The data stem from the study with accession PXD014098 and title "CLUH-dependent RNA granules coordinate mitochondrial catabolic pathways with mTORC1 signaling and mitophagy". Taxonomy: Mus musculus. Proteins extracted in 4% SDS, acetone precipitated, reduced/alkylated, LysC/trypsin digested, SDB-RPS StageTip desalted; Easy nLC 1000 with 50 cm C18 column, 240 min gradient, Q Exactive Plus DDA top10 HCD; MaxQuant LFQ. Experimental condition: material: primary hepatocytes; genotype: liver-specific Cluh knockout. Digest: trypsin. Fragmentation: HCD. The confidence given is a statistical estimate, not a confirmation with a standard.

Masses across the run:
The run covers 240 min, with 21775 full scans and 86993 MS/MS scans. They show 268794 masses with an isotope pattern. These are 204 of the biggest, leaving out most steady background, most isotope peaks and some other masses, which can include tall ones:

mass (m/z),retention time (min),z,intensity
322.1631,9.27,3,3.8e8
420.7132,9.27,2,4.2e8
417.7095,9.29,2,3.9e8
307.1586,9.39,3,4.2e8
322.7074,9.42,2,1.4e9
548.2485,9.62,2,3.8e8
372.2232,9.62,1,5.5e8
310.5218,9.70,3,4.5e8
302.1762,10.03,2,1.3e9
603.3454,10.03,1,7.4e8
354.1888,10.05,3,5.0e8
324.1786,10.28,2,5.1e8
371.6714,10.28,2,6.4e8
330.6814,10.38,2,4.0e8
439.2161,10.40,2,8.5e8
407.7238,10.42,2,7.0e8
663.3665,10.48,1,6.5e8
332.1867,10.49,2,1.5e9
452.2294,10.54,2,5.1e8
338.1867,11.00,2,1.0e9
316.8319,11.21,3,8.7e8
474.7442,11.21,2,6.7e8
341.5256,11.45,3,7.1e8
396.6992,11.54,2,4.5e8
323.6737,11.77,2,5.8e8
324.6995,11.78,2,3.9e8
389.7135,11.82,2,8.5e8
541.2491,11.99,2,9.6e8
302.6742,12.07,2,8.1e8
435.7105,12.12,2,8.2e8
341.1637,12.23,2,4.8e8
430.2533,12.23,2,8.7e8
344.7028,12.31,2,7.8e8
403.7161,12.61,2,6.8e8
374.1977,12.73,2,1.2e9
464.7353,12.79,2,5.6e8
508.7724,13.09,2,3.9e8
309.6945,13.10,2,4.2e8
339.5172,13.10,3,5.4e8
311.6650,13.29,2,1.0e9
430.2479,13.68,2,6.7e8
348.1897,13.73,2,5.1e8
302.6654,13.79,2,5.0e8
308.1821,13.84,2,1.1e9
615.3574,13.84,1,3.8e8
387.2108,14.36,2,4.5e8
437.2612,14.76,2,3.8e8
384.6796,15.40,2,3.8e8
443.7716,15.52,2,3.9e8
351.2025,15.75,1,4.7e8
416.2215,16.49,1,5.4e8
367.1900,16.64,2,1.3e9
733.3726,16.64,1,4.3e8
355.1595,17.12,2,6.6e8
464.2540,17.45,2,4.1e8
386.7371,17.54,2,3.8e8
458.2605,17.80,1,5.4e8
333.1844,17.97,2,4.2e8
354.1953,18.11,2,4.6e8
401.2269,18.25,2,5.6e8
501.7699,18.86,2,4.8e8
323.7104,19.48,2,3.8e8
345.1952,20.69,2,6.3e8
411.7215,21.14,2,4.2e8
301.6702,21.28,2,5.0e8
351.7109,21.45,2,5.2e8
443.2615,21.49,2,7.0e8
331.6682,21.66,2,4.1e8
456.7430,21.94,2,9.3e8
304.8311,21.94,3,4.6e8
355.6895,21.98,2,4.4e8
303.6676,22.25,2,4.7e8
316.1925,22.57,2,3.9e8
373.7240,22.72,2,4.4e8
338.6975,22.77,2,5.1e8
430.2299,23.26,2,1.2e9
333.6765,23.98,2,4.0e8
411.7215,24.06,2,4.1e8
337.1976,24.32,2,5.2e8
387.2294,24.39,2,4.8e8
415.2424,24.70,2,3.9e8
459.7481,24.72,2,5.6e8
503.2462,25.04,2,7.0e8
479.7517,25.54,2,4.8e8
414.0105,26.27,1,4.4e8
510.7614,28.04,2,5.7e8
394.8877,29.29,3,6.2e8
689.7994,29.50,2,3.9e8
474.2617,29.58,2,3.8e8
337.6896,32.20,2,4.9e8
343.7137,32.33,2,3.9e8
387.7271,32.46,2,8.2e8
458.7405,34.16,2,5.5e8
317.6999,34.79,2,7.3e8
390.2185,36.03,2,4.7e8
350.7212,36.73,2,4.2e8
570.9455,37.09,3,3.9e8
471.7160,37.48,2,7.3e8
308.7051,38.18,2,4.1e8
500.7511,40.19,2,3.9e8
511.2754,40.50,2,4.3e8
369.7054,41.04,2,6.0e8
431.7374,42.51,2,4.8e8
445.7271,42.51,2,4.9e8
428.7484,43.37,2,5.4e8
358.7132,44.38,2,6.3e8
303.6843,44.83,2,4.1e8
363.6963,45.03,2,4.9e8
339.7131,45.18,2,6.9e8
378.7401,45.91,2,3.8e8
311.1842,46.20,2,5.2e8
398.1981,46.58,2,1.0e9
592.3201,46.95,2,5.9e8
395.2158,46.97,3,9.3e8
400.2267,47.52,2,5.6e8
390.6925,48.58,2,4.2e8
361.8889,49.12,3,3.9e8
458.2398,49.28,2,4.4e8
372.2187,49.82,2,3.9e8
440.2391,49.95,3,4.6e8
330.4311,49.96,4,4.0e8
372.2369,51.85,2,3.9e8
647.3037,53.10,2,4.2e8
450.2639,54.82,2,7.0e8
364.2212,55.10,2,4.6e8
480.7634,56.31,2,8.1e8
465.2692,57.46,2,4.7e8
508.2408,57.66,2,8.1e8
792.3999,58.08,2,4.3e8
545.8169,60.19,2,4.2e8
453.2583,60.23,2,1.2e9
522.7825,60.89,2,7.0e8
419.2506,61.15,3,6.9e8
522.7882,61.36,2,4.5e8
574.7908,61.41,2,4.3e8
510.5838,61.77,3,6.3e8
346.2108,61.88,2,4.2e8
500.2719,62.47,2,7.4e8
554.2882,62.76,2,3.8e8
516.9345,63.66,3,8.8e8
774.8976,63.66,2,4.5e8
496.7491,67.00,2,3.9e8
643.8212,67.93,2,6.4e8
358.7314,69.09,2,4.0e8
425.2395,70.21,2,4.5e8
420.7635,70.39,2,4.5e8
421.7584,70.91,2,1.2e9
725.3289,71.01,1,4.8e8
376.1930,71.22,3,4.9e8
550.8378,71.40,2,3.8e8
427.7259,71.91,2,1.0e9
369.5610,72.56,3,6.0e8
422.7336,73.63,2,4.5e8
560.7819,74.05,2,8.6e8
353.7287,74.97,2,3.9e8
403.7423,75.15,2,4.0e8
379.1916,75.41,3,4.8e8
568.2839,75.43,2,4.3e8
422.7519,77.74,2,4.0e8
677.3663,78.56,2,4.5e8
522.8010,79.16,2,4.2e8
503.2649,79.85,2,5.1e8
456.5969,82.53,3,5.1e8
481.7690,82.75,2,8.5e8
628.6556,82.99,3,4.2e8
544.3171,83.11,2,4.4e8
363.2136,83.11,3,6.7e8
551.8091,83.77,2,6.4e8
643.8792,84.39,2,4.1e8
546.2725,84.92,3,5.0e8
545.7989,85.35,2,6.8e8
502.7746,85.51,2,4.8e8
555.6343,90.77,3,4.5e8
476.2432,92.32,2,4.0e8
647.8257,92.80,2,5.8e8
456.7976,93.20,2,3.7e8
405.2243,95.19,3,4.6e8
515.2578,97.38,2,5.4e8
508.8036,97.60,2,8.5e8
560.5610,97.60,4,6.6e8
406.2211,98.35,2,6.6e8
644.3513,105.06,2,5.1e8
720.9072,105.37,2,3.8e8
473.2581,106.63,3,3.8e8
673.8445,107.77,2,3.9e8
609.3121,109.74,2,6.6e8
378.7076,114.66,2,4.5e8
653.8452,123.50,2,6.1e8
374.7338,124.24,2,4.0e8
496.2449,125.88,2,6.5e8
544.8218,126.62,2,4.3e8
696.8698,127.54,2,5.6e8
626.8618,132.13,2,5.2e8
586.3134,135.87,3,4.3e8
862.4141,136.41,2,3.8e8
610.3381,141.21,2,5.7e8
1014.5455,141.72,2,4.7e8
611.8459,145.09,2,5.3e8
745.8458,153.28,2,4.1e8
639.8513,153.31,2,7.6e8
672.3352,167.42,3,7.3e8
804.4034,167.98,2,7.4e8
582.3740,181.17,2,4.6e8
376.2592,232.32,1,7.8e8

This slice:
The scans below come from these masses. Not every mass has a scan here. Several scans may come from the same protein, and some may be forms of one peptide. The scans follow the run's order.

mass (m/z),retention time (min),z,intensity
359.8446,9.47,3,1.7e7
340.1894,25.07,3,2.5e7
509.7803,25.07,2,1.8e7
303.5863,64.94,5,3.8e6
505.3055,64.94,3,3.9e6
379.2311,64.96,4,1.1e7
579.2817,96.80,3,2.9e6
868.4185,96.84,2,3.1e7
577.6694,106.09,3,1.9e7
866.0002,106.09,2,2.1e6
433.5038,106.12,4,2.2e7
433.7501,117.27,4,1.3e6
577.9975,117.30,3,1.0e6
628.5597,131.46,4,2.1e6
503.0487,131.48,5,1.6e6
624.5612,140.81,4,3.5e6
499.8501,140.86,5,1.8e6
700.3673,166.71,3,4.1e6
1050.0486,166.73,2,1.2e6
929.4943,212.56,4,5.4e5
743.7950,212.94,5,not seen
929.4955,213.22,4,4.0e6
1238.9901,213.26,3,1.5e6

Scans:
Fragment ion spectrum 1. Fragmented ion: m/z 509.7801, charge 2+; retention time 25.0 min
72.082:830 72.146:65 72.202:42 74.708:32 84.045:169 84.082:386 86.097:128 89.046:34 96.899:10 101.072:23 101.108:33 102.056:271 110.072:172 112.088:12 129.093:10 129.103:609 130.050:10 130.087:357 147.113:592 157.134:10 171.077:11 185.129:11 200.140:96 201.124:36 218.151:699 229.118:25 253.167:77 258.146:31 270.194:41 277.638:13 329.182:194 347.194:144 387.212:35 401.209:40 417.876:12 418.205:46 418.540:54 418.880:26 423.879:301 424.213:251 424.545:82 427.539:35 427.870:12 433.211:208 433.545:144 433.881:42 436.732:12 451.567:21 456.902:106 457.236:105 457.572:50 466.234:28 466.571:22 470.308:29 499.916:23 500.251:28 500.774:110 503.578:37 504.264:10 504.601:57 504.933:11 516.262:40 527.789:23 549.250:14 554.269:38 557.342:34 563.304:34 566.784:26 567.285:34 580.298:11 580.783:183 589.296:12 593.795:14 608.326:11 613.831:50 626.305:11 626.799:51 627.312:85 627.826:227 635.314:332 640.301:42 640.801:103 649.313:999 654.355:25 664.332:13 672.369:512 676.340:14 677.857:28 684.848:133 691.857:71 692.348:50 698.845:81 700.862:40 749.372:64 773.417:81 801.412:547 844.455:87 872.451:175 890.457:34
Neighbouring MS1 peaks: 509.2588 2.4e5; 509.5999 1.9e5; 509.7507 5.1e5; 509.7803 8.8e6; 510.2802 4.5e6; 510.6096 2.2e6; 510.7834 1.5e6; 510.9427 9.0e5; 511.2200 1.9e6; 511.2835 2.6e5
Match: IRSLSDEAK, probability 99%
Protein: Methylmalonyl-CoA epimerase, mitochondrial (Mcee, Q9D1I5)
Assigned peaks:
ion	m/z
imm E-18	84.05
imm K-17	84.08
imm L/I	86.10
imm K	101.11
imm E	102.06
imm R-17	112.09
y1-18	129.10
y1-17	130.09
y1	147.11
y2-18	200.14
y2-17	201.12
y2	218.15
b2-17	253.17
b2	270.19
y3-18	329.18
y3	347.19
b7^2	401.21
b8^2	436.73
b4	470.31
prec-18^2	500.77
y5	549.25
b5	557.34
b6-18	654.36
b6	672.37
y7	749.37
a7	773.42
b7	801.41
a8	844.46
b8	872.45

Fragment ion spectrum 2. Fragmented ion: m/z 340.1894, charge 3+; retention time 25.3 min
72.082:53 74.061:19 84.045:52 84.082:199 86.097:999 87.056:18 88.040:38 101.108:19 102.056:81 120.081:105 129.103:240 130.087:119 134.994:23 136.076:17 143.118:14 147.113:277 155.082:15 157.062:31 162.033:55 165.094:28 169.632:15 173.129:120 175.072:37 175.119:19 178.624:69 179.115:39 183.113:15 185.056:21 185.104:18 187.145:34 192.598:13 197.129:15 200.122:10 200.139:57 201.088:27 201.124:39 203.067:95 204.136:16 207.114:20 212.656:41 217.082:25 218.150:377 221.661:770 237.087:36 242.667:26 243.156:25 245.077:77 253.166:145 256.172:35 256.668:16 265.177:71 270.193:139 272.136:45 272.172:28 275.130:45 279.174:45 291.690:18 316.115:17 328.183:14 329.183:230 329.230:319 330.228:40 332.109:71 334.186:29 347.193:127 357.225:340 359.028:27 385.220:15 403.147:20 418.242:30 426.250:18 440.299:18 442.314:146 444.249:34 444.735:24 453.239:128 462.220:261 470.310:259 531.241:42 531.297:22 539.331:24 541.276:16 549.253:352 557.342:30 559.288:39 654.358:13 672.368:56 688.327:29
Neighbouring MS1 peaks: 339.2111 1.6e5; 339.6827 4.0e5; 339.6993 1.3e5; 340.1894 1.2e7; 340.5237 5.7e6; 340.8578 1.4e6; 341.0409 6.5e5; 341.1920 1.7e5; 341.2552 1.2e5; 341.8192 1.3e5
The same neutral mass as scan 1, at another charge and at about the same time. The peaks in common include that scan's b2, b4, b5, b6, y1, y2, y3 and y5.
Match: IRSLSDEAK, probability 99%
Protein: Methylmalonyl-CoA epimerase, mitochondrial (Mcee, Q9D1I5)
Assigned peaks:
ion	m/z
y1^2	74.06
imm E-18	84.05
imm K-17	84.08
imm L/I	86.10
imm D	88.04
imm K	101.11
imm E	102.06
y1-18	129.10
y1-17	130.09
y1	147.11
y3-18^2	165.09
int. SD-28	175.07
b3^2	179.12
int. SD-18	185.06
y2-18	200.14
int. EA	201.09
y2-17	201.12
int. SD	203.07
int. DE-28	217.08
y2	218.15
int. DE	245.08
b2-17	253.17
b2	270.19
y5^2	275.13
b5^2	279.17
int. DEA	316.12
y3-18	329.18
a3	329.23
int. SDE	332.11
prec-18^3	334.19
y3	347.19
b3	357.23
int. SDEA	403.15
a4	442.31
y8^2	453.24
y4	462.22
b4	470.31
y5-18	531.24
b5-18	539.33
y5	549.25
b5	557.34
b6-18	654.36
b6	672.37

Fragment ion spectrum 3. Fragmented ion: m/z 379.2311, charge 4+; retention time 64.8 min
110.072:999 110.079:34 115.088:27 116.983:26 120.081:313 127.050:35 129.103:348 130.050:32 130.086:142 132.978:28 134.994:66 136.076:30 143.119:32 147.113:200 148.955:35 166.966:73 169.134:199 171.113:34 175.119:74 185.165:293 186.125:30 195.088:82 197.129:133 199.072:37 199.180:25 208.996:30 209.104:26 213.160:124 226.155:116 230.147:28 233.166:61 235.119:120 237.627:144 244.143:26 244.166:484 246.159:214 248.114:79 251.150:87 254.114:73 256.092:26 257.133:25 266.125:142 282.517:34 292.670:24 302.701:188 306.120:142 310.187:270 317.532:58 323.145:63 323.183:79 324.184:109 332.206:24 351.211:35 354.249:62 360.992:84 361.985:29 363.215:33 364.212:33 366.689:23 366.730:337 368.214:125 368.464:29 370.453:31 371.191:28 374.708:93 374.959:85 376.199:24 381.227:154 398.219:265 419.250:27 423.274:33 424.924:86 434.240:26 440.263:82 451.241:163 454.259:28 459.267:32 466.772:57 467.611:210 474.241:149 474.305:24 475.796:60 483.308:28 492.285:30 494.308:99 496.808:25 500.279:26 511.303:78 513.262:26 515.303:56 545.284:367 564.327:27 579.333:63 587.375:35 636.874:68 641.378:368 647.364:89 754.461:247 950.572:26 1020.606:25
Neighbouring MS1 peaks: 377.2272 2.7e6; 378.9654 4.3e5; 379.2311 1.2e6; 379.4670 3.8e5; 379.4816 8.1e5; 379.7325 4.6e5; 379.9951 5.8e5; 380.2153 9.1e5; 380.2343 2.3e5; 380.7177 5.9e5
Match: IGAHGKPVIFLHPK, probability 99%
Protein: Methylmalonyl-CoA epimerase, mitochondrial (Mcee, Q9D1I5)
Assigned peaks:
ion	m/z
imm H	110.07
imm F	120.08
y1-18	129.10
y1-17	130.09
a2	143.12
y1	147.11
b2	171.11
y2-18	226.16
y2	244.17
int. GAH	266.13
y8^3	317.53
int. GAHG	323.15
int. HGK	323.18
y3-18	363.22
y3	381.23
int. FLH	398.22
y11^3	424.92
y13^3	467.61
y8^2	475.80
y4	494.31
int. IFLH	511.30
b6	564.33
y5	641.38
y6	754.46
b10	1020.61

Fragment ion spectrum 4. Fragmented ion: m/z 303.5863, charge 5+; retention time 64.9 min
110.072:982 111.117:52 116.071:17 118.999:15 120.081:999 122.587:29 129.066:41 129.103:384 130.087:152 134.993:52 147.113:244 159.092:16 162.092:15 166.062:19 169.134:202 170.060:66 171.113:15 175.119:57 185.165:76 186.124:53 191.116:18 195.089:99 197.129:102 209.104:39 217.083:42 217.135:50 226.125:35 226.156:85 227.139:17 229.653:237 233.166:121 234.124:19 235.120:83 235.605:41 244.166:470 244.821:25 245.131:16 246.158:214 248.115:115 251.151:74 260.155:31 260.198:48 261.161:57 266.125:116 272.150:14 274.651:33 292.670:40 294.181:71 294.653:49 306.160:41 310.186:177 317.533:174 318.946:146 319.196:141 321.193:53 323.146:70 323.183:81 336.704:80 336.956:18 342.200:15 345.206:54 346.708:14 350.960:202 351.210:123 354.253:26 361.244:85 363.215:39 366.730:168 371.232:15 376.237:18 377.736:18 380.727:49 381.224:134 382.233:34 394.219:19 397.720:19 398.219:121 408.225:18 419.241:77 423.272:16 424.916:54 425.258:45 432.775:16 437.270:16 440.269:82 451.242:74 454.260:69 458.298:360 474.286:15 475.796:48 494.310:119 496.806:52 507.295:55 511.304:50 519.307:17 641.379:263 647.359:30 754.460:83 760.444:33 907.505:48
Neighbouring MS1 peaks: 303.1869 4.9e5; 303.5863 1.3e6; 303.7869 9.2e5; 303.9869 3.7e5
The same neutral mass as scan 3, in a different charge state and at about the same time. The peaks in common include that scan's y1, y2, y3, y4, y5, y6, y8^2 and y8^3.
Match: IGAHGKPVIFLHPK, probability 99%
Protein: Methylmalonyl-CoA epimerase, mitochondrial (Mcee, Q9D1I5)
Assigned peaks:
ion	m/z
imm H	110.07
imm F	120.08
y2^2	122.59
int. GA	129.07
y1-18	129.10
y1-17	130.09
y1	147.11
int. PV-28	169.13
b2	171.11
int. GK	186.12
y3^2	191.12
int. HG	195.09
int. PV	197.13
int. AH	209.10
y2-18	226.16
y2-17	227.14
int. IF-28	233.17
int. HP	235.12
y2	244.17
int. LH	251.15
int. IF	261.16
int. GAH	266.13
y8^3	317.53
y5^2	321.19
int. GAHG	323.15
int. HGK	323.18
y3-18	363.22
y6^2	377.74
b8^2	380.73
y3	381.22
int. AHGK	394.22
int. FLH	398.22
b9^2	437.27
y8^2	475.80
y4	494.31
int. IFLH	511.30
y5	641.38
y6	754.46
b8	760.44

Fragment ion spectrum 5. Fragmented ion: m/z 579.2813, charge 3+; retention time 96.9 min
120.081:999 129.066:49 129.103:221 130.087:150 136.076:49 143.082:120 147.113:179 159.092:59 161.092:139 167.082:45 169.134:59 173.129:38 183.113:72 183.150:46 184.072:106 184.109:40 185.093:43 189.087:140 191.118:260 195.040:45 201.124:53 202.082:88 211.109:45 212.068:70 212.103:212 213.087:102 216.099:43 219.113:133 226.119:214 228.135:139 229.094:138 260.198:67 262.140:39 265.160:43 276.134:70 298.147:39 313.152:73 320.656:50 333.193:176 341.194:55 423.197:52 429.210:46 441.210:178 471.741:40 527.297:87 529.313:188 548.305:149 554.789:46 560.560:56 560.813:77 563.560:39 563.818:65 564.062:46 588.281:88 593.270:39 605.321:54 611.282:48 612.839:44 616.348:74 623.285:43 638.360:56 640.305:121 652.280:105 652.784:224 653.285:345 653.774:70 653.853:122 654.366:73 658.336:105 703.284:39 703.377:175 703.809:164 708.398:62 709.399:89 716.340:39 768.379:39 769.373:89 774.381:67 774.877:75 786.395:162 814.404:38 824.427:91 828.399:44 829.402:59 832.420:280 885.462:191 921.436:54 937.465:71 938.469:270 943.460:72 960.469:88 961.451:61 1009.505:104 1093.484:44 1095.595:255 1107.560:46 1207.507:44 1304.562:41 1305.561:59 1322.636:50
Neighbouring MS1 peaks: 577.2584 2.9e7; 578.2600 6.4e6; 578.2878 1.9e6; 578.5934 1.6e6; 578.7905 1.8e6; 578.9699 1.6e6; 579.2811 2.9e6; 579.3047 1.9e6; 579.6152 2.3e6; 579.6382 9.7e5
Match: STPQSQFQESSPVWK, probability 99%
Protein: Methylmalonyl-CoA epimerase, mitochondrial (Mcee, Q9D1I5)
Assigned peaks:
ion	m/z
imm F	120.08
y1-18	129.10
y1-17	130.09
y1	147.11
imm W	159.09
a2	161.09
b2	189.09
y4^2	265.16
int. PQS	313.15
y2	333.19
int. PQSQ	441.21
y8-18^2	471.74
y4	529.31
int. PQSQF	588.28
b6-18	611.28
y5	616.35
y6	703.38
int. PQSQFQ	716.34
y13^2	774.38
y13^2 M+1	774.88
y7-18	814.40
y7	832.42
y8-17	943.46
y8	960.47
y9	1107.56
b11	1207.51
b12	1304.56
b12 M+1	1305.56
y11	1322.64

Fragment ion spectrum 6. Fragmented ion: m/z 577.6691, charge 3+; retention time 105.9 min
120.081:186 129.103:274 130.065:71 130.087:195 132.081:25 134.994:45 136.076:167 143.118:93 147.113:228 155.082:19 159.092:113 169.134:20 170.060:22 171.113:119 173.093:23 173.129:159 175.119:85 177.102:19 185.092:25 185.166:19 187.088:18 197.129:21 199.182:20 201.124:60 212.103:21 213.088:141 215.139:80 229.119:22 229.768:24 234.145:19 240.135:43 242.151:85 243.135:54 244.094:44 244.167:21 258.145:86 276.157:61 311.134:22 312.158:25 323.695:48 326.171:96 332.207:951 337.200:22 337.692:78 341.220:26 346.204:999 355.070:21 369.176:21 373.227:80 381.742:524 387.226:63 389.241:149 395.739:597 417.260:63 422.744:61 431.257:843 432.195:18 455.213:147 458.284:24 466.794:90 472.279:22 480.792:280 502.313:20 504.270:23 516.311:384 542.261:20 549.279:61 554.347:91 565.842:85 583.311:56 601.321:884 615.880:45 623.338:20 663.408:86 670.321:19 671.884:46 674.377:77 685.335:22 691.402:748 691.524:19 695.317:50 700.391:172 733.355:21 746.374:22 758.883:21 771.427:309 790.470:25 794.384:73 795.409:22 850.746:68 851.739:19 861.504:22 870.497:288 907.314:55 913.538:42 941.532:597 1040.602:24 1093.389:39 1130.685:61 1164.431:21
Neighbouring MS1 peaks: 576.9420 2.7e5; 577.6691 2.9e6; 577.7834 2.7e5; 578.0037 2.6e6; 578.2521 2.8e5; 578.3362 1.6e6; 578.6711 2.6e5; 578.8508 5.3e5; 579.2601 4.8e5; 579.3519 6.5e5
Match: LGRLNHVAVAVPDLEK, probability 99%
Protein: Methylmalonyl-CoA epimerase, mitochondrial (Mcee, Q9D1I5)
Assigned peaks:
ion	m/z
y1-18	129.10
y1-17	130.09
a2	143.12
y1	147.11
int. VP-28	169.13
b2	171.11
int. PD-28	185.09
int. VP	197.13
int. DL-28	201.12
int. PD	213.09
int. LE-28	215.14
int. DL	229.12
int. AVA	242.15
int. LE	243.14
y2-18	258.15
y2	276.16
int. VPD	312.16
int. PDL	326.17
b6-18^2	337.20
b6-17^2	337.69
int. VAVA	341.22
b6^2	346.20
b7-17^2	387.23
y3	389.24
b7^2	395.74
b8-17^2	422.74
b8^2	431.26
int. PDLE	455.21
b9-17^2	472.28
b9^2	480.79
y4	504.27
b10^2	516.31
b5	554.35
b11^2	565.84
y5-18	583.31
y5	601.32
a6	663.41
b13^2	671.88
b6-17	674.38
b6	691.40
y6	700.39
y7	771.43
b7	790.47
b8	861.50
y8	870.50
y9	941.53
y10	1040.60
b11	1130.69

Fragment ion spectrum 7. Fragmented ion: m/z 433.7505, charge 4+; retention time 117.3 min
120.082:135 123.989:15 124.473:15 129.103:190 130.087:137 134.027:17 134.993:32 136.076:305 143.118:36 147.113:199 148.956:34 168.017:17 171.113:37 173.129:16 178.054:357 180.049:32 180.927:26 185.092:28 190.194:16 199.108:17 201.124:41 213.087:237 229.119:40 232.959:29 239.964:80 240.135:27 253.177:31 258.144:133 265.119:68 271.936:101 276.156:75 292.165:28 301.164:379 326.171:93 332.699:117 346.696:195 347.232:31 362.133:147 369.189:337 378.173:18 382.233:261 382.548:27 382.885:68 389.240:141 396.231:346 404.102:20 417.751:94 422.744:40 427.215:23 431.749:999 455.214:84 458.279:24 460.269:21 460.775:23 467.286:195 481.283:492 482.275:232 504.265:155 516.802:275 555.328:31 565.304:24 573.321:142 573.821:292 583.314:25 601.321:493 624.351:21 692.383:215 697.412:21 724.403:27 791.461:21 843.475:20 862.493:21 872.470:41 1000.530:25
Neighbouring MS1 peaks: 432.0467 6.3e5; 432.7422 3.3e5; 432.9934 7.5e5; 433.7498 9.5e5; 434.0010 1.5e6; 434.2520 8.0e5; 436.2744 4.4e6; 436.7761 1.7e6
Against scan 6, this peptide measures about 0.99 Da heavier. Recurring here: scan 6's b2, y1, y2, y3, y4 and y5. Moved by the same mass, divided by the ion's charge: scan 6's b5 to 555.33, b6 to 692.38, b6^2 to 346.70, b7 to 791.46, b7^2 to 396.23.
Match: LGRLN(deam)HVAVAVPDLEK, probability 95%
Protein: Methylmalonyl-CoA epimerase, mitochondrial (Mcee, Q9D1I5)
Assigned peaks:
ion	m/z
y1-18	129.10
y1-17	130.09
a2	143.12
y1	147.11
b2	171.11
int. PD-28	185.09
int. LN(deam)-28	201.12
int. PD	213.09
int. LN(deam)	229.12
y2-18	258.14
y2	276.16
y5^2	301.16
int. PDL	326.17
b6^2	346.70
y3	389.24
b7^2	396.23
b8-18^2	422.74
b8^2	431.75
int. PDLE	455.21
b9^2	481.28
y4	504.27
b10^2	516.80
b5	555.33
y5-18	583.31
y5	601.32
b6	692.38
b7	791.46
b8	862.49

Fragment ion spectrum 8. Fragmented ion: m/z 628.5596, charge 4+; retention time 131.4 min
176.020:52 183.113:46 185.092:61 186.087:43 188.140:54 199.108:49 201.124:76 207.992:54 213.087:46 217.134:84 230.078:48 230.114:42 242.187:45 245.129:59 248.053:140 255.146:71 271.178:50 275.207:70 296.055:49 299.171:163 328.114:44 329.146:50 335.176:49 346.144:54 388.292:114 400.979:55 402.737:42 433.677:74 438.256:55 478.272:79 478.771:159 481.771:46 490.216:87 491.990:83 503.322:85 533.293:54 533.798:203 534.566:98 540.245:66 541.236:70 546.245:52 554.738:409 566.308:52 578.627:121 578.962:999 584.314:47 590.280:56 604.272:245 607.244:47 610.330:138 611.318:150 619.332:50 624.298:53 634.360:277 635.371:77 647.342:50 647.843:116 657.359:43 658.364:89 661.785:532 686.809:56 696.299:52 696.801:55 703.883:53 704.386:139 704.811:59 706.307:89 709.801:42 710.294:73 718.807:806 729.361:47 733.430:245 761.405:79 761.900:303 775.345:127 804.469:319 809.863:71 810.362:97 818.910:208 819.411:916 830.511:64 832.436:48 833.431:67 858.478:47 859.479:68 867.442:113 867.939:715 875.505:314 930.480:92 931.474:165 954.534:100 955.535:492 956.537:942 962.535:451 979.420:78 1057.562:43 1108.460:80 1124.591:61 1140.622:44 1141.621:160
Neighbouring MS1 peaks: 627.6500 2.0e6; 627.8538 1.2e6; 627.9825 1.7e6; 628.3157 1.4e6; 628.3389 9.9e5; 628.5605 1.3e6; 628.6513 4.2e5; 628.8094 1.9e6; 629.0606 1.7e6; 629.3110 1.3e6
Match: AGGM(ox)HHVC(cam)IEVDNISAAVMDLKK, probability 99%
Protein: Methylmalonyl-CoA epimerase, mitochondrial (Mcee, Q9D1I5)
Assigned peaks:
ion	m/z
b3	186.09
int. SAA	230.11
y2	275.21
int. VDN	329.15
int. VMD	346.14
y3	388.29
y7^2	402.74
b8^2	433.68
y8^2	438.26
y9^2	481.77
b9^2	490.22
y4	503.32
b15^3	546.25
b10^2	554.74
b11^2	604.27
b6	607.24
prec-17^4	624.30
y5	634.36
b12^2	661.79
b7	706.31
b13-18^2	709.80
b13-17^2	710.29
b13^2	718.81
y6	733.43
b14^2	775.35
y7	804.47
b15-18^2	809.86
b15-17^2	810.36
y8-17	858.48
y8	875.51
y9	962.54
b9	979.42
b10	1108.46

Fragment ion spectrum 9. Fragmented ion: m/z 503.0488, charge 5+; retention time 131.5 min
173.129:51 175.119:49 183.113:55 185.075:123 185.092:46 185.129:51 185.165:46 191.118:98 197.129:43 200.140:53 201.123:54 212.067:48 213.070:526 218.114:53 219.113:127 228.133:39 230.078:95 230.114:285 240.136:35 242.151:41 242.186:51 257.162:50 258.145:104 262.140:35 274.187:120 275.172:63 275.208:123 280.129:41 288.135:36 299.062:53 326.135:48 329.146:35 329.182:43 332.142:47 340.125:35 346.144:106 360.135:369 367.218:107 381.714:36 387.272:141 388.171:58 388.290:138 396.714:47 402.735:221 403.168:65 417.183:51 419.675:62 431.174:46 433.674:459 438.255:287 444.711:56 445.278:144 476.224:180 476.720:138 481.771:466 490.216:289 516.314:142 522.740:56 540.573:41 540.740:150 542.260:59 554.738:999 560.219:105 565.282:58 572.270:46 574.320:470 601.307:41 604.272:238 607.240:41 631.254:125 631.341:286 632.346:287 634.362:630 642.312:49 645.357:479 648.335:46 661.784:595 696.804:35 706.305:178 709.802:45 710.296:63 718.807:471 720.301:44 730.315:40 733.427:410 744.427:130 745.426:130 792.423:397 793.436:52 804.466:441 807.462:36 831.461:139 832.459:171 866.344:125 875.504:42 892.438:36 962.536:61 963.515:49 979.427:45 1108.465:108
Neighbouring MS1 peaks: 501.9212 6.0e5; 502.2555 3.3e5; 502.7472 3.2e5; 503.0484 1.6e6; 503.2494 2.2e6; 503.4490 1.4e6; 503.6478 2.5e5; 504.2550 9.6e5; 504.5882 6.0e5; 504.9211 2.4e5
The same neutral mass as scan 8, in a different charge state and at about the same time. Shared peaks include scan 8's y5, y6, y7, y7^2, y8, y8^2, y9 and y9^2.
Match: AGGM(ox)HHVC(cam)IEVDNISAAVMDLKK, probability 99%
Protein: Methylmalonyl-CoA epimerase, mitochondrial (Mcee, Q9D1I5)
Assigned peaks:
ion	m/z
int. IS-28	173.13
int. IS-18	183.11
int. NI-28	200.14
int. IS	201.12
int. NI	228.13
int. DN	230.08
int. SAA	230.11
int. AAV	242.15
int. LK	242.19
y2	275.21
int. VDN	329.15
int. SAAV	329.18
int. VMD	346.14
y6^2	367.22
y3	388.29
y7^2	402.74
int. C(cam)IE	403.17
int. AVMD	417.18
b8^2	433.67
y8^2	438.26
y9^2	481.77
b9^2	490.22
b10^2	554.74
b11^2	604.27
b6	607.24
y5	634.36
b7-64	642.31
b12^2	661.78
b7	706.31
b13-18^2	709.80
b13-17^2	710.30
b13^2	718.81
y6	733.43
y7	804.47
b8	866.34
y8	875.50
y9	962.54
b9	979.43
b10	1108.47
Probably mixed in: ALENNMSLDEIVR (3+, m/z 501.92): y1 175.12, b2 185.13, y2 274.19, y3 387.27, y4 516.31, b5 542.26, y5 631.34, y6 744.43, y7 831.46

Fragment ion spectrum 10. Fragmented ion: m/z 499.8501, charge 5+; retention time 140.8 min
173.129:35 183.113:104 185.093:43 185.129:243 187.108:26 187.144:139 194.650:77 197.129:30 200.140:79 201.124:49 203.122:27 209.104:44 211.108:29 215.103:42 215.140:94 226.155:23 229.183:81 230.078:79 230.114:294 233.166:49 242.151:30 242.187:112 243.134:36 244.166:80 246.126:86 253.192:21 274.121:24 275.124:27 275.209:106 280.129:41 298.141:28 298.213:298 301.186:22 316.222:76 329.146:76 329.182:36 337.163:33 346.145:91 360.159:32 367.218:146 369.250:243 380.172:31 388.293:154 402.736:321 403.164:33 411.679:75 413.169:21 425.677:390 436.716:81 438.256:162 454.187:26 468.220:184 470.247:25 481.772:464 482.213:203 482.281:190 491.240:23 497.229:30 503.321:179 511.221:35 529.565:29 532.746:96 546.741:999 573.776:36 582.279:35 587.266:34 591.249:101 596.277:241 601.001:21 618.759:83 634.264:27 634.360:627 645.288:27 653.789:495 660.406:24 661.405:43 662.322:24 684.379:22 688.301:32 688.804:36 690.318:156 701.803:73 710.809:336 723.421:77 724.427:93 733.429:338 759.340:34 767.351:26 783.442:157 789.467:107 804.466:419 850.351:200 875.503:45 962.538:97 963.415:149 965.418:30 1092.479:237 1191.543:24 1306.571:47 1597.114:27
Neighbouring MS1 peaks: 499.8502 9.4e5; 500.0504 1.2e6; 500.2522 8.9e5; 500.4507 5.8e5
Compared with scan 9, the neutral mass is about 15.99 Da lighter. Shared peaks include scan 9's y6, y6^2, y7, y7^2, y8, y8^2, y9 and y9^2. Shifted by that mass, divided by the ion's charge: scan 9's b6 to 591.25, b7 to 690.32, b8 to 850.35, b8^2 to 425.68, b10 to 1092.48.
Match: AGGMHHVC(cam)IEVDNISAAVMDLKK, probability 99%
Protein: Methylmalonyl-CoA epimerase, mitochondrial (Mcee, Q9D1I5)
Assigned peaks:
ion	m/z
int. IS-28	173.13
int. IS-18	183.11
int. VD-28	187.11
y3^2	194.65
int. IS	201.12
int. VD	215.10
int. IE-28	215.14
int. DN	230.08
int. SAA	230.11
int. AAV	242.15
int. LK	242.19
int. IE	243.13
int. C(cam)I-28	246.13
int. C(cam)I	274.12
int. HH	275.12
y2	275.21
int. VDN	329.15
int. SAAV	329.18
int. VMD	346.15
int. MDL	360.16
y6^2	367.22
y3	388.29
y7^2	402.74
int. C(cam)IE	403.16
b8^2	425.68
y8^2	438.26
b5	454.19
y9^2	481.77
y4	503.32
b10^2	546.74
b11-18^2	587.27
b6	591.25
b11^2	596.28
y5	634.36
b12^2	653.79
a7	662.32
b7	690.32
b13-18^2	701.80
b13^2	710.81
y6	733.43
b14^2	767.35
y7	804.47
b8	850.35
y8	875.50
y9	962.54
b10	1092.48
b11	1191.54
b12	1306.57

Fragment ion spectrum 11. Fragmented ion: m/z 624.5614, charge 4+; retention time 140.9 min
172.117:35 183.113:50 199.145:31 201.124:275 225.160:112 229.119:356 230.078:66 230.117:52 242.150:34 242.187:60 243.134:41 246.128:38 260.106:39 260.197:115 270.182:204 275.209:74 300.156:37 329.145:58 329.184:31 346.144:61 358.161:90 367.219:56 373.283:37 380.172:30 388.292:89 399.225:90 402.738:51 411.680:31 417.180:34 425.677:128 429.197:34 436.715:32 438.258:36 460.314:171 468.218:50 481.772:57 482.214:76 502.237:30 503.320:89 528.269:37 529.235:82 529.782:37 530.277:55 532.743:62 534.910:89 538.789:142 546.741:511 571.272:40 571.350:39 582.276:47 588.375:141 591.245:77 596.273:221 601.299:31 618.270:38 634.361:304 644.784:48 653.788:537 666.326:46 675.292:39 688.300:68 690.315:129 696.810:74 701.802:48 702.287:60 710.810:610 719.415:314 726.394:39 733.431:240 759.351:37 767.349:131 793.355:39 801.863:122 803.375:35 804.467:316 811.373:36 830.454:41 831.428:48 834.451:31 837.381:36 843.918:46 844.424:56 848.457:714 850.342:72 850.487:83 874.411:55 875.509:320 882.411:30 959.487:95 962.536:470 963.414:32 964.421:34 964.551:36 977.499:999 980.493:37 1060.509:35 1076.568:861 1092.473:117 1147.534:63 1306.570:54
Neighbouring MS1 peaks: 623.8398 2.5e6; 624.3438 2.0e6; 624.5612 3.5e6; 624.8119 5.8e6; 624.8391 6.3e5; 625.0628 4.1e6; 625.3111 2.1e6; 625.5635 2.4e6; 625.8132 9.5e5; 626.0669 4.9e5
Same neutral mass as scan 10, in a different charge state and at about the same time. Shared peaks include scan 10's y6, y6^2, y7, y7^2, y8, y8^2, y9 and y9^2.
Match: AGGMHHVC(cam)IEVDNISAAVMDLKK, probability 99%
Protein: Methylmalonyl-CoA epimerase, mitochondrial (Mcee, Q9D1I5)
Assigned peaks:
ion	m/z
int. IS-18	183.11
int. IS	201.12
int. EV	229.12
int. DN	230.08
int. AAV	242.15
int. LK	242.19
int. IE	243.13
int. VC(cam)	260.11
y2	275.21
int. VDN	329.15
int. SAAV	329.18
int. VMD	346.14
y6^2	367.22
y3	388.29
y7^2	402.74
int. AVMD	417.18
b8^2	425.68
y8^2	438.26
y9^2	481.77
b9^2	482.21
int. VC(cam)IE	502.24
y4	503.32
b10^2	546.74
b6	591.25
b11^2	596.27
y5	634.36
b12-18^2	644.78
b12^2	653.79
b7	690.32
b13-18^2	701.80
b13^2	710.81
y6	733.43
b14^2	767.35
b15-18^2	801.86
y7	804.47
b16-18^2	837.38
b8	850.34
y8	875.51
y9	962.54
b10	1092.47
b12	1306.57
Probably mixed in: AVVEEMQSLLK (2+, m/z 623.84): y2 260.20, b3 270.18, y3 373.28, b4 399.23, y4 460.31, b5 528.27, y5 588.38, y6 719.42, y7 848.46, y8 977.50, y9 1076.57

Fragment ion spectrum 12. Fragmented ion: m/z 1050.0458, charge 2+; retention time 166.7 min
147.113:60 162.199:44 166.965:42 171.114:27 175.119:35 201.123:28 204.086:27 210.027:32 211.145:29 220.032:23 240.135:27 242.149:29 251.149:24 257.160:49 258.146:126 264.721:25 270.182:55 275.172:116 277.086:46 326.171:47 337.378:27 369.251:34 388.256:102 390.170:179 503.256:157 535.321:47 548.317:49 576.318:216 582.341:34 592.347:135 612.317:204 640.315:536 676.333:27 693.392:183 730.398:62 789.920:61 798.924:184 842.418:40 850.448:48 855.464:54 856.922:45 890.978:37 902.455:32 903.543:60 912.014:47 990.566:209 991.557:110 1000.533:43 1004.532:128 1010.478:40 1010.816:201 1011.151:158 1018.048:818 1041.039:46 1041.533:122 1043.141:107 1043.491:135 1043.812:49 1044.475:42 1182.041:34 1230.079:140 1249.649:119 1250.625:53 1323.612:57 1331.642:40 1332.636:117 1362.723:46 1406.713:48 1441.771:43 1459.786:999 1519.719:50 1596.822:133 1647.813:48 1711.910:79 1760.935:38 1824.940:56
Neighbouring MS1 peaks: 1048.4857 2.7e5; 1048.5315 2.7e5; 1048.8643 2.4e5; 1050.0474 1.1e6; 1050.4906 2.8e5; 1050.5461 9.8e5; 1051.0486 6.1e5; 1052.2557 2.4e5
Match: M(ox)ELLHPLGSDSPITGFLQK, probability 99%
Protein: Methylmalonyl-CoA epimerase, mitochondrial (Mcee, Q9D1I5)
Assigned peaks:
ion	m/z
y1	147.11
int. LG	171.11
int. PL	211.15
int. LQ	242.15
int. LH	251.15
y2-18	257.16
y2-17	258.15
y2	275.17
b2	277.09
b3-64	326.17
y3	388.26
b3	390.17
b4	503.26
y4	535.32
b5-64	576.32
y5	592.35
a5	612.32
b5	640.32
y6	693.39
y14^2	730.40
y15-18^2	789.92
y15^2	798.92
b7	850.45
y16^2	855.46
y8	903.54
y17^2	912.01
y9	990.57
prec-64^2	1018.05
prec-18^2	1041.04
prec-17^2	1041.53
y12	1249.65
y13	1362.72
b13	1406.71
y14-18	1441.77
y14	1459.79
y15	1596.82
b17-64	1760.94
b17	1824.94

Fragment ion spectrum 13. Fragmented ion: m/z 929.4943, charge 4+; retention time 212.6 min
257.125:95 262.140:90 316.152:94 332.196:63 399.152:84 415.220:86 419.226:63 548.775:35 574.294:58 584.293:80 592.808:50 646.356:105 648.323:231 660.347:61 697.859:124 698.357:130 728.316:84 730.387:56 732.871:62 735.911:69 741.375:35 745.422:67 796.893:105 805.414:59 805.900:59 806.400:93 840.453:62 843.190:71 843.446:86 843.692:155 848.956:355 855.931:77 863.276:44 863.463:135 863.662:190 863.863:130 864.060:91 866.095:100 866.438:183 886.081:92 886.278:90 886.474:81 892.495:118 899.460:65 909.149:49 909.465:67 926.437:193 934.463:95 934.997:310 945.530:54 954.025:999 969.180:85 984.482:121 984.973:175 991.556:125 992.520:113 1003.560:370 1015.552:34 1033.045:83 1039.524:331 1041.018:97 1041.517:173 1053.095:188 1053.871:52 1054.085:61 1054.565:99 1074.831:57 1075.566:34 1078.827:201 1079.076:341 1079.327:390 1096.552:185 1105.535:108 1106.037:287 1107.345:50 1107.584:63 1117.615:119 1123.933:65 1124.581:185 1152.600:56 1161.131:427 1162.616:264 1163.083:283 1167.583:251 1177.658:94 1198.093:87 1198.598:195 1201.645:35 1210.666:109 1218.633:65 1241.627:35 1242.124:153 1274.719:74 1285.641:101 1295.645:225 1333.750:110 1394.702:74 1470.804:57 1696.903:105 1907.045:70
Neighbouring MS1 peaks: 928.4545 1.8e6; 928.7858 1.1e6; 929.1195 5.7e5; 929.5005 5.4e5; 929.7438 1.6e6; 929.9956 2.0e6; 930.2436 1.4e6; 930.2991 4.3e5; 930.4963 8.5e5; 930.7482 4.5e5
Match: ASSFYRDVLGAQVSEVVPLPEHGVSVVFVNLGNTK, probability 99%
Protein: Methylmalonyl-CoA epimerase, mitochondrial (Mcee, Q9D1I5)
Assigned peaks:
ion	m/z
int. GAQ	257.13
int. VSE	316.15
int. VSEV	415.22
y4	419.23
b10^2	548.78
b11^2	584.29
y6	646.36
b12^2	648.32
b13^2	697.86
b13^2 M+1	698.36
y14^2	735.91
b14^2	741.38
y7	745.42
b15-18^2	796.89
b15^2	805.90
b15^2 M+1	806.40
y16^2	848.96
y8	892.50
b8	926.44
y18^2	954.03
y9	991.56
y19^2	1003.56
b9	1039.52
y20^2	1053.10
b10	1096.55
y21^2	1117.62
y22^2	1161.13
b11	1167.58
y11	1177.66
y23^2	1210.67
b12	1295.65
y13	1333.75
b13	1394.70
y14	1470.80
y16	1696.90
y18	1907.05

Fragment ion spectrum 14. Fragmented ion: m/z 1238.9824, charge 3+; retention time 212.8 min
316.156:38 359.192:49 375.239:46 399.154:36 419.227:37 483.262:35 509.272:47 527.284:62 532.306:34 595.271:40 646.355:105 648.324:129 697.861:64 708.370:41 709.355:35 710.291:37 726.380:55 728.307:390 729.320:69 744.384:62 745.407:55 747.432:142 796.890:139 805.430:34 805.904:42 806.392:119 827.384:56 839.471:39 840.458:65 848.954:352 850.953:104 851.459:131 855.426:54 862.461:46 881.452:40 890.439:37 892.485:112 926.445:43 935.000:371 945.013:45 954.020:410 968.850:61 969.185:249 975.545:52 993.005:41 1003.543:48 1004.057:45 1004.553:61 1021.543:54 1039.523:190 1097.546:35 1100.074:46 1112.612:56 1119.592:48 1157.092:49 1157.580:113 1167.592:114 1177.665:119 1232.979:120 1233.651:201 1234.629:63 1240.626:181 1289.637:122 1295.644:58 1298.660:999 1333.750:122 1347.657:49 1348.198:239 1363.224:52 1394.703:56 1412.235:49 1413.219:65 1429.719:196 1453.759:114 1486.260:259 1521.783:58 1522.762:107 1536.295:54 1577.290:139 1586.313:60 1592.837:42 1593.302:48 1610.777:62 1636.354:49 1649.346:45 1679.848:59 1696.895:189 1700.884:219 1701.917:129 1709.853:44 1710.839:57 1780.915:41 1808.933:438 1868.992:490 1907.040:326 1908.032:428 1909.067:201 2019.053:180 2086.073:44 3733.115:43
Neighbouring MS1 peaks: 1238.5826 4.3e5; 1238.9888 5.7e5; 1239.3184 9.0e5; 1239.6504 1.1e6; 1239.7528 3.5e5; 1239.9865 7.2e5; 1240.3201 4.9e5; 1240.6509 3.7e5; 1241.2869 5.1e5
Same neutral mass as scan 13, in a different charge state and at about the same time. Recurring here: that scan's y8, y11, y13, y16, y16^2, y18, y18^2 and y19^2.
Match: ASSFYRDVLGAQVSEVVPLPEHGVSVVFVNLGNTK, probability 90%
Protein: Methylmalonyl-CoA epimerase, mitochondrial (Mcee, Q9D1I5)
Assigned peaks:
ion	m/z
y4	419.23
y5	532.31
y6	646.36
b12^2	648.32
b13^2	697.86
y7	745.41
b15-18^2	796.89
b15^2	805.90
b7	827.38
y16-17^2	840.46
y16^2	848.95
b16^2	855.43
y8	892.49
b8	926.45
y18-18^2	945.01
y18^2	954.02
y19^2	1003.54
b9	1039.52
b11	1167.59
y11	1177.67
prec-18^3	1232.98
b12	1295.64
y13	1333.75
b13	1394.70
b27^2	1412.24
y14-17	1453.76
b15	1610.78
y16-17	1679.85
y16	1696.90
b16	1709.85
a17	1780.92
b17	1808.93
y18	1907.04
y18 M+1	1908.03
b19	2019.05

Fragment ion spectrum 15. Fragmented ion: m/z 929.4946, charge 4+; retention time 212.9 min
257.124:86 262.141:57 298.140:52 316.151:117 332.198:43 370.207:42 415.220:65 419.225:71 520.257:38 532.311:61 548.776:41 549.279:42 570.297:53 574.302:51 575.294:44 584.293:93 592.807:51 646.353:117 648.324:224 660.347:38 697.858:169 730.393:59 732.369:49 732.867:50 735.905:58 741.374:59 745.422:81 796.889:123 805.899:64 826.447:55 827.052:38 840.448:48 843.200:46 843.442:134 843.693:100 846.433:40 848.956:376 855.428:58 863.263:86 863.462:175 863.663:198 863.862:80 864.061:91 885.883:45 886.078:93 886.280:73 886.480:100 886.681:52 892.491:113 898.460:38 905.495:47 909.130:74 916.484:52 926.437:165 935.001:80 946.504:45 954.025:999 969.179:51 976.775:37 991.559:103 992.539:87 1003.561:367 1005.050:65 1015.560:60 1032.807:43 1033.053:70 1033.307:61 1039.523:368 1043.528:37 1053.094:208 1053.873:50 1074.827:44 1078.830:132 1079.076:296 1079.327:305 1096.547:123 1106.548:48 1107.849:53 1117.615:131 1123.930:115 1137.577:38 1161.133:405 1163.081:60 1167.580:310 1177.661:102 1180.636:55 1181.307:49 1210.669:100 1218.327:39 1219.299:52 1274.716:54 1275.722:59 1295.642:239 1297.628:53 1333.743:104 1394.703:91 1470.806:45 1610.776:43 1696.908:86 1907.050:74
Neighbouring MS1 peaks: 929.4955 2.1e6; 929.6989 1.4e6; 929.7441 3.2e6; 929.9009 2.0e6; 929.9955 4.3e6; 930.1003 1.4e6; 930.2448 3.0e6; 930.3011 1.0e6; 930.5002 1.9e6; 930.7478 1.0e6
The same precursor as scan 13 and at about the same time. The peaks in common include that scan's y16^2, y18, y18^2, y19^2, y20^2, y21^2, y22^2 and y23^2.
Match: ASSFYRDVLGAQVSEVVPLPEHGVSVVFVNLGNTK, probability 99%
Protein: Methylmalonyl-CoA epimerase, mitochondrial (Mcee, Q9D1I5)
Assigned peaks:
ion	m/z
int. GAQ	257.12
int. VSE-18	298.14
int. VSE	316.15
int. LGAQ	370.21
int. VSEV	415.22
y4	419.23
y5	532.31
b10^2	548.78
b10^2 M+1	549.28
int. PLPEH	574.30
b11-18^2	575.29
b11^2	584.29
y6	646.35
b12^2	648.32
b13^2	697.86
b14-18^2	732.37
b14-17^2	732.87
y14^2	735.91
b14^2	741.37
y7	745.42
b15-18^2	796.89
b15^2	805.90
y16-17^2	840.45
b16-18^2	846.43
y16^2	848.96
b16^2	855.43
y8	892.49
y17^2	905.50
b8	926.44
y18^2	954.03
y9	991.56
y19^2	1003.56
b9	1039.52
y20^2	1053.09
b10	1096.55
y21^2	1117.62
y22^2	1161.13
b11	1167.58
y11	1177.66
y23^2	1210.67
b12	1295.64
y13	1333.74
b13	1394.70
y14	1470.81
b15	1610.78
y16	1696.91
y18	1907.05

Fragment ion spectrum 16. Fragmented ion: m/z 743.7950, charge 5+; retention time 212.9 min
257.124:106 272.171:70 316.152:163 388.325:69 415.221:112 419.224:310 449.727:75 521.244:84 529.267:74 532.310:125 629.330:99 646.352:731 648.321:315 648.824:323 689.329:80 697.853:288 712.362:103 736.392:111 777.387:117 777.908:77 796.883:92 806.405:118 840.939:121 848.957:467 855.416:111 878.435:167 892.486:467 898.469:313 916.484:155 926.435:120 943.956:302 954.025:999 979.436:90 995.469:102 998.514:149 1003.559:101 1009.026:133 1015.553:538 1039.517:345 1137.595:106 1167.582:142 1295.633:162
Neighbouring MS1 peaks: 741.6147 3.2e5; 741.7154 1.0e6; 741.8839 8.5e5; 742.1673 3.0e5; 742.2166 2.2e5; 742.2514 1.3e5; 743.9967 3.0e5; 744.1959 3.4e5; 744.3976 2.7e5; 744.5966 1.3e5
Same neutral mass as scan 13, in a different charge state and at about the same time. Shared peaks include that scan's b12^2, b13^2, y4, y6, y8, y16^2, y18^2 and y19^2.
Match: ASSFYRDVLGAQVSEVVPLPEHGVSVVFVNLGNTK, probability 90%
Protein: Methylmalonyl-CoA epimerase, mitochondrial (Mcee, Q9D1I5)
Assigned peaks:
ion	m/z
int. GAQ	257.12
int. VSE	316.15
int. VSEV	415.22
y4	419.22
y5	532.31
y6-17	629.33
y6	646.35
b12^2	648.32
b12^2 M+1	648.82
b13^2	697.85
b15-18^2	796.88
y16^2	848.96
b16^2	855.42
y8	892.49
b8	926.44
y18^2	954.03
y19^2	1003.56
b9	1039.52
b11	1167.58
b12	1295.63

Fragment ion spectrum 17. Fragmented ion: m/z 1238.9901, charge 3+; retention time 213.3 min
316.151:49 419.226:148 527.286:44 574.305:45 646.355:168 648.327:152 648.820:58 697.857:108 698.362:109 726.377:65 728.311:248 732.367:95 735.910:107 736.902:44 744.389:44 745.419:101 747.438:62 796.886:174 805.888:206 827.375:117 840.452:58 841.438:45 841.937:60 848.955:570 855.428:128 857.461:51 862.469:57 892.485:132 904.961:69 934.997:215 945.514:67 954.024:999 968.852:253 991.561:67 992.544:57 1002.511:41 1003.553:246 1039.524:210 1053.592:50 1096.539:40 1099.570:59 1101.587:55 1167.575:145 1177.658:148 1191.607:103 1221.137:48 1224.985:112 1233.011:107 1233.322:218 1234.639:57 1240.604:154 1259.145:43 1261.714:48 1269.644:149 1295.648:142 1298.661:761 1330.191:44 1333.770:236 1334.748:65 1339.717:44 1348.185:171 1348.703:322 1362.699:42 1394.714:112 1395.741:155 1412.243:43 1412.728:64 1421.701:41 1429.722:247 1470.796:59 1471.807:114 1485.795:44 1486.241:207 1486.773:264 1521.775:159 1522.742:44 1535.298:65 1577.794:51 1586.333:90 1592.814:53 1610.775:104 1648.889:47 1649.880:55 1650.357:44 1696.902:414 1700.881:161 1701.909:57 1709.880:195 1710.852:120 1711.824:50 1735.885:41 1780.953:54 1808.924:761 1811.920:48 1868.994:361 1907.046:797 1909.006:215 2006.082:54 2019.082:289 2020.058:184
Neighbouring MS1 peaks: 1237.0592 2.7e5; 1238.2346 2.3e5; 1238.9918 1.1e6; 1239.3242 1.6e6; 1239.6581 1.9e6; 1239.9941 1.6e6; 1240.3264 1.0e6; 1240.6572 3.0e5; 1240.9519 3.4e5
Same neutral mass as scan 13, at another charge. The peaks in common include scan 13's y13, y14, y14^2, y16, y16^2, y18, y18^2 and y19^2.
Match: ASSFYRDVLGAQVSEVVPLPEHGVSVVFVNLGNTK, probability 99%
Protein: Methylmalonyl-CoA epimerase, mitochondrial (Mcee, Q9D1I5)
Assigned peaks:
ion	m/z
int. VSE	316.15
y4	419.23
y6	646.36
b12^2	648.33
b13^2	697.86
b13^2 M+1	698.36
b14-18^2	732.37
y14^2	735.91
y7	745.42
b15-18^2	796.89
b15^2	805.89
b7	827.38
y16-17^2	840.45
y16^2	848.96
b16^2	855.43
y8	892.49
b17^2	904.96
y18-17^2	945.51
y18^2	954.02
y9	991.56
y19^2	1003.55
b9	1039.52
b10	1096.54
b11	1167.58
y11	1177.66
b22^2	1191.61
prec-17^3	1233.32
b24^2	1269.64
b12	1295.65
y26-17^2	1330.19
y13	1333.77
b26^2	1362.70
b13	1394.71
b27^2	1412.24
y14	1470.80
b28^2	1485.80
b29^2	1535.30
b15	1610.78
b31^2	1648.89
y16	1696.90
b16	1709.88
b17	1808.92
y18	1907.05
y19	2006.08
b19	2019.08

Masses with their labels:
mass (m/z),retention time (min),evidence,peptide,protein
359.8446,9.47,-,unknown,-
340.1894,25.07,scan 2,IRSLSDEAK,Mcee
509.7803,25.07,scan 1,IRSLSDEAK,Mcee
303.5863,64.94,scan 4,IGAHGKPVIFLHPK,Mcee
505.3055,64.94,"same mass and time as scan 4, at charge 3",IGAHGKPVIFLHPK,Mcee
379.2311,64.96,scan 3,IGAHGKPVIFLHPK,Mcee
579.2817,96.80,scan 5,STPQSQFQESSPVWK,Mcee
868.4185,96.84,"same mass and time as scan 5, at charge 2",STPQSQFQESSPVWK,Mcee
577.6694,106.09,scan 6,LGRLNHVAVAVPDLEK,Mcee
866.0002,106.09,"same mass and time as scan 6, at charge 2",LGRLNHVAVAVPDLEK,Mcee
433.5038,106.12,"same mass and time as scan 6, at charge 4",LGRLNHVAVAVPDLEK,Mcee
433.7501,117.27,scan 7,LGRLN(deam)HVAVAVPDLEK,Mcee
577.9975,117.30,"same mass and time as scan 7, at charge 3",LGRLN(deam)HVAVAVPDLEK,Mcee
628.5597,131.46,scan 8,AGGM(ox)HHVC(cam)IEVDNISAAVMDLKK,Mcee
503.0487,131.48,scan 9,AGGM(ox)HHVC(cam)IEVDNISAAVMDLKK,Mcee
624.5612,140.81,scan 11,AGGMHHVC(cam)IEVDNISAAVMDLKK,Mcee
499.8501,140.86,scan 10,AGGMHHVC(cam)IEVDNISAAVMDLKK,Mcee
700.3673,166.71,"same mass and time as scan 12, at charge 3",M(ox)ELLHPLGSDSPITGFLQK,Mcee
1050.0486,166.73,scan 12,M(ox)ELLHPLGSDSPITGFLQK,Mcee
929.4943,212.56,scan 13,ASSFYRDVLGAQVSEVVPLPEHGVSVVFVNLGNTK,Mcee
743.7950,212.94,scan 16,ASSFYRDVLGAQVSEVVPLPEHGVSVVFVNLGNTK,Mcee
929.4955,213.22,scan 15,ASSFYRDVLGAQVSEVVPLPEHGVSVVFVNLGNTK,Mcee
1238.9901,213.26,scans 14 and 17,ASSFYRDVLGAQVSEVVPLPEHGVSVVFVNLGNTK,Mcee

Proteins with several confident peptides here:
- Scans 1, 2, 3, 4, 5, 6, 7, 8, 9, 10, 11, 12, 13, 14, 15, 16 and 17: 7 peptides of Methylmalonyl-CoA epimerase, mitochondrial (Mcee, Q9D1I5). These scans cover residues 32-116, 119-141 and 144-166 of its 178 residues.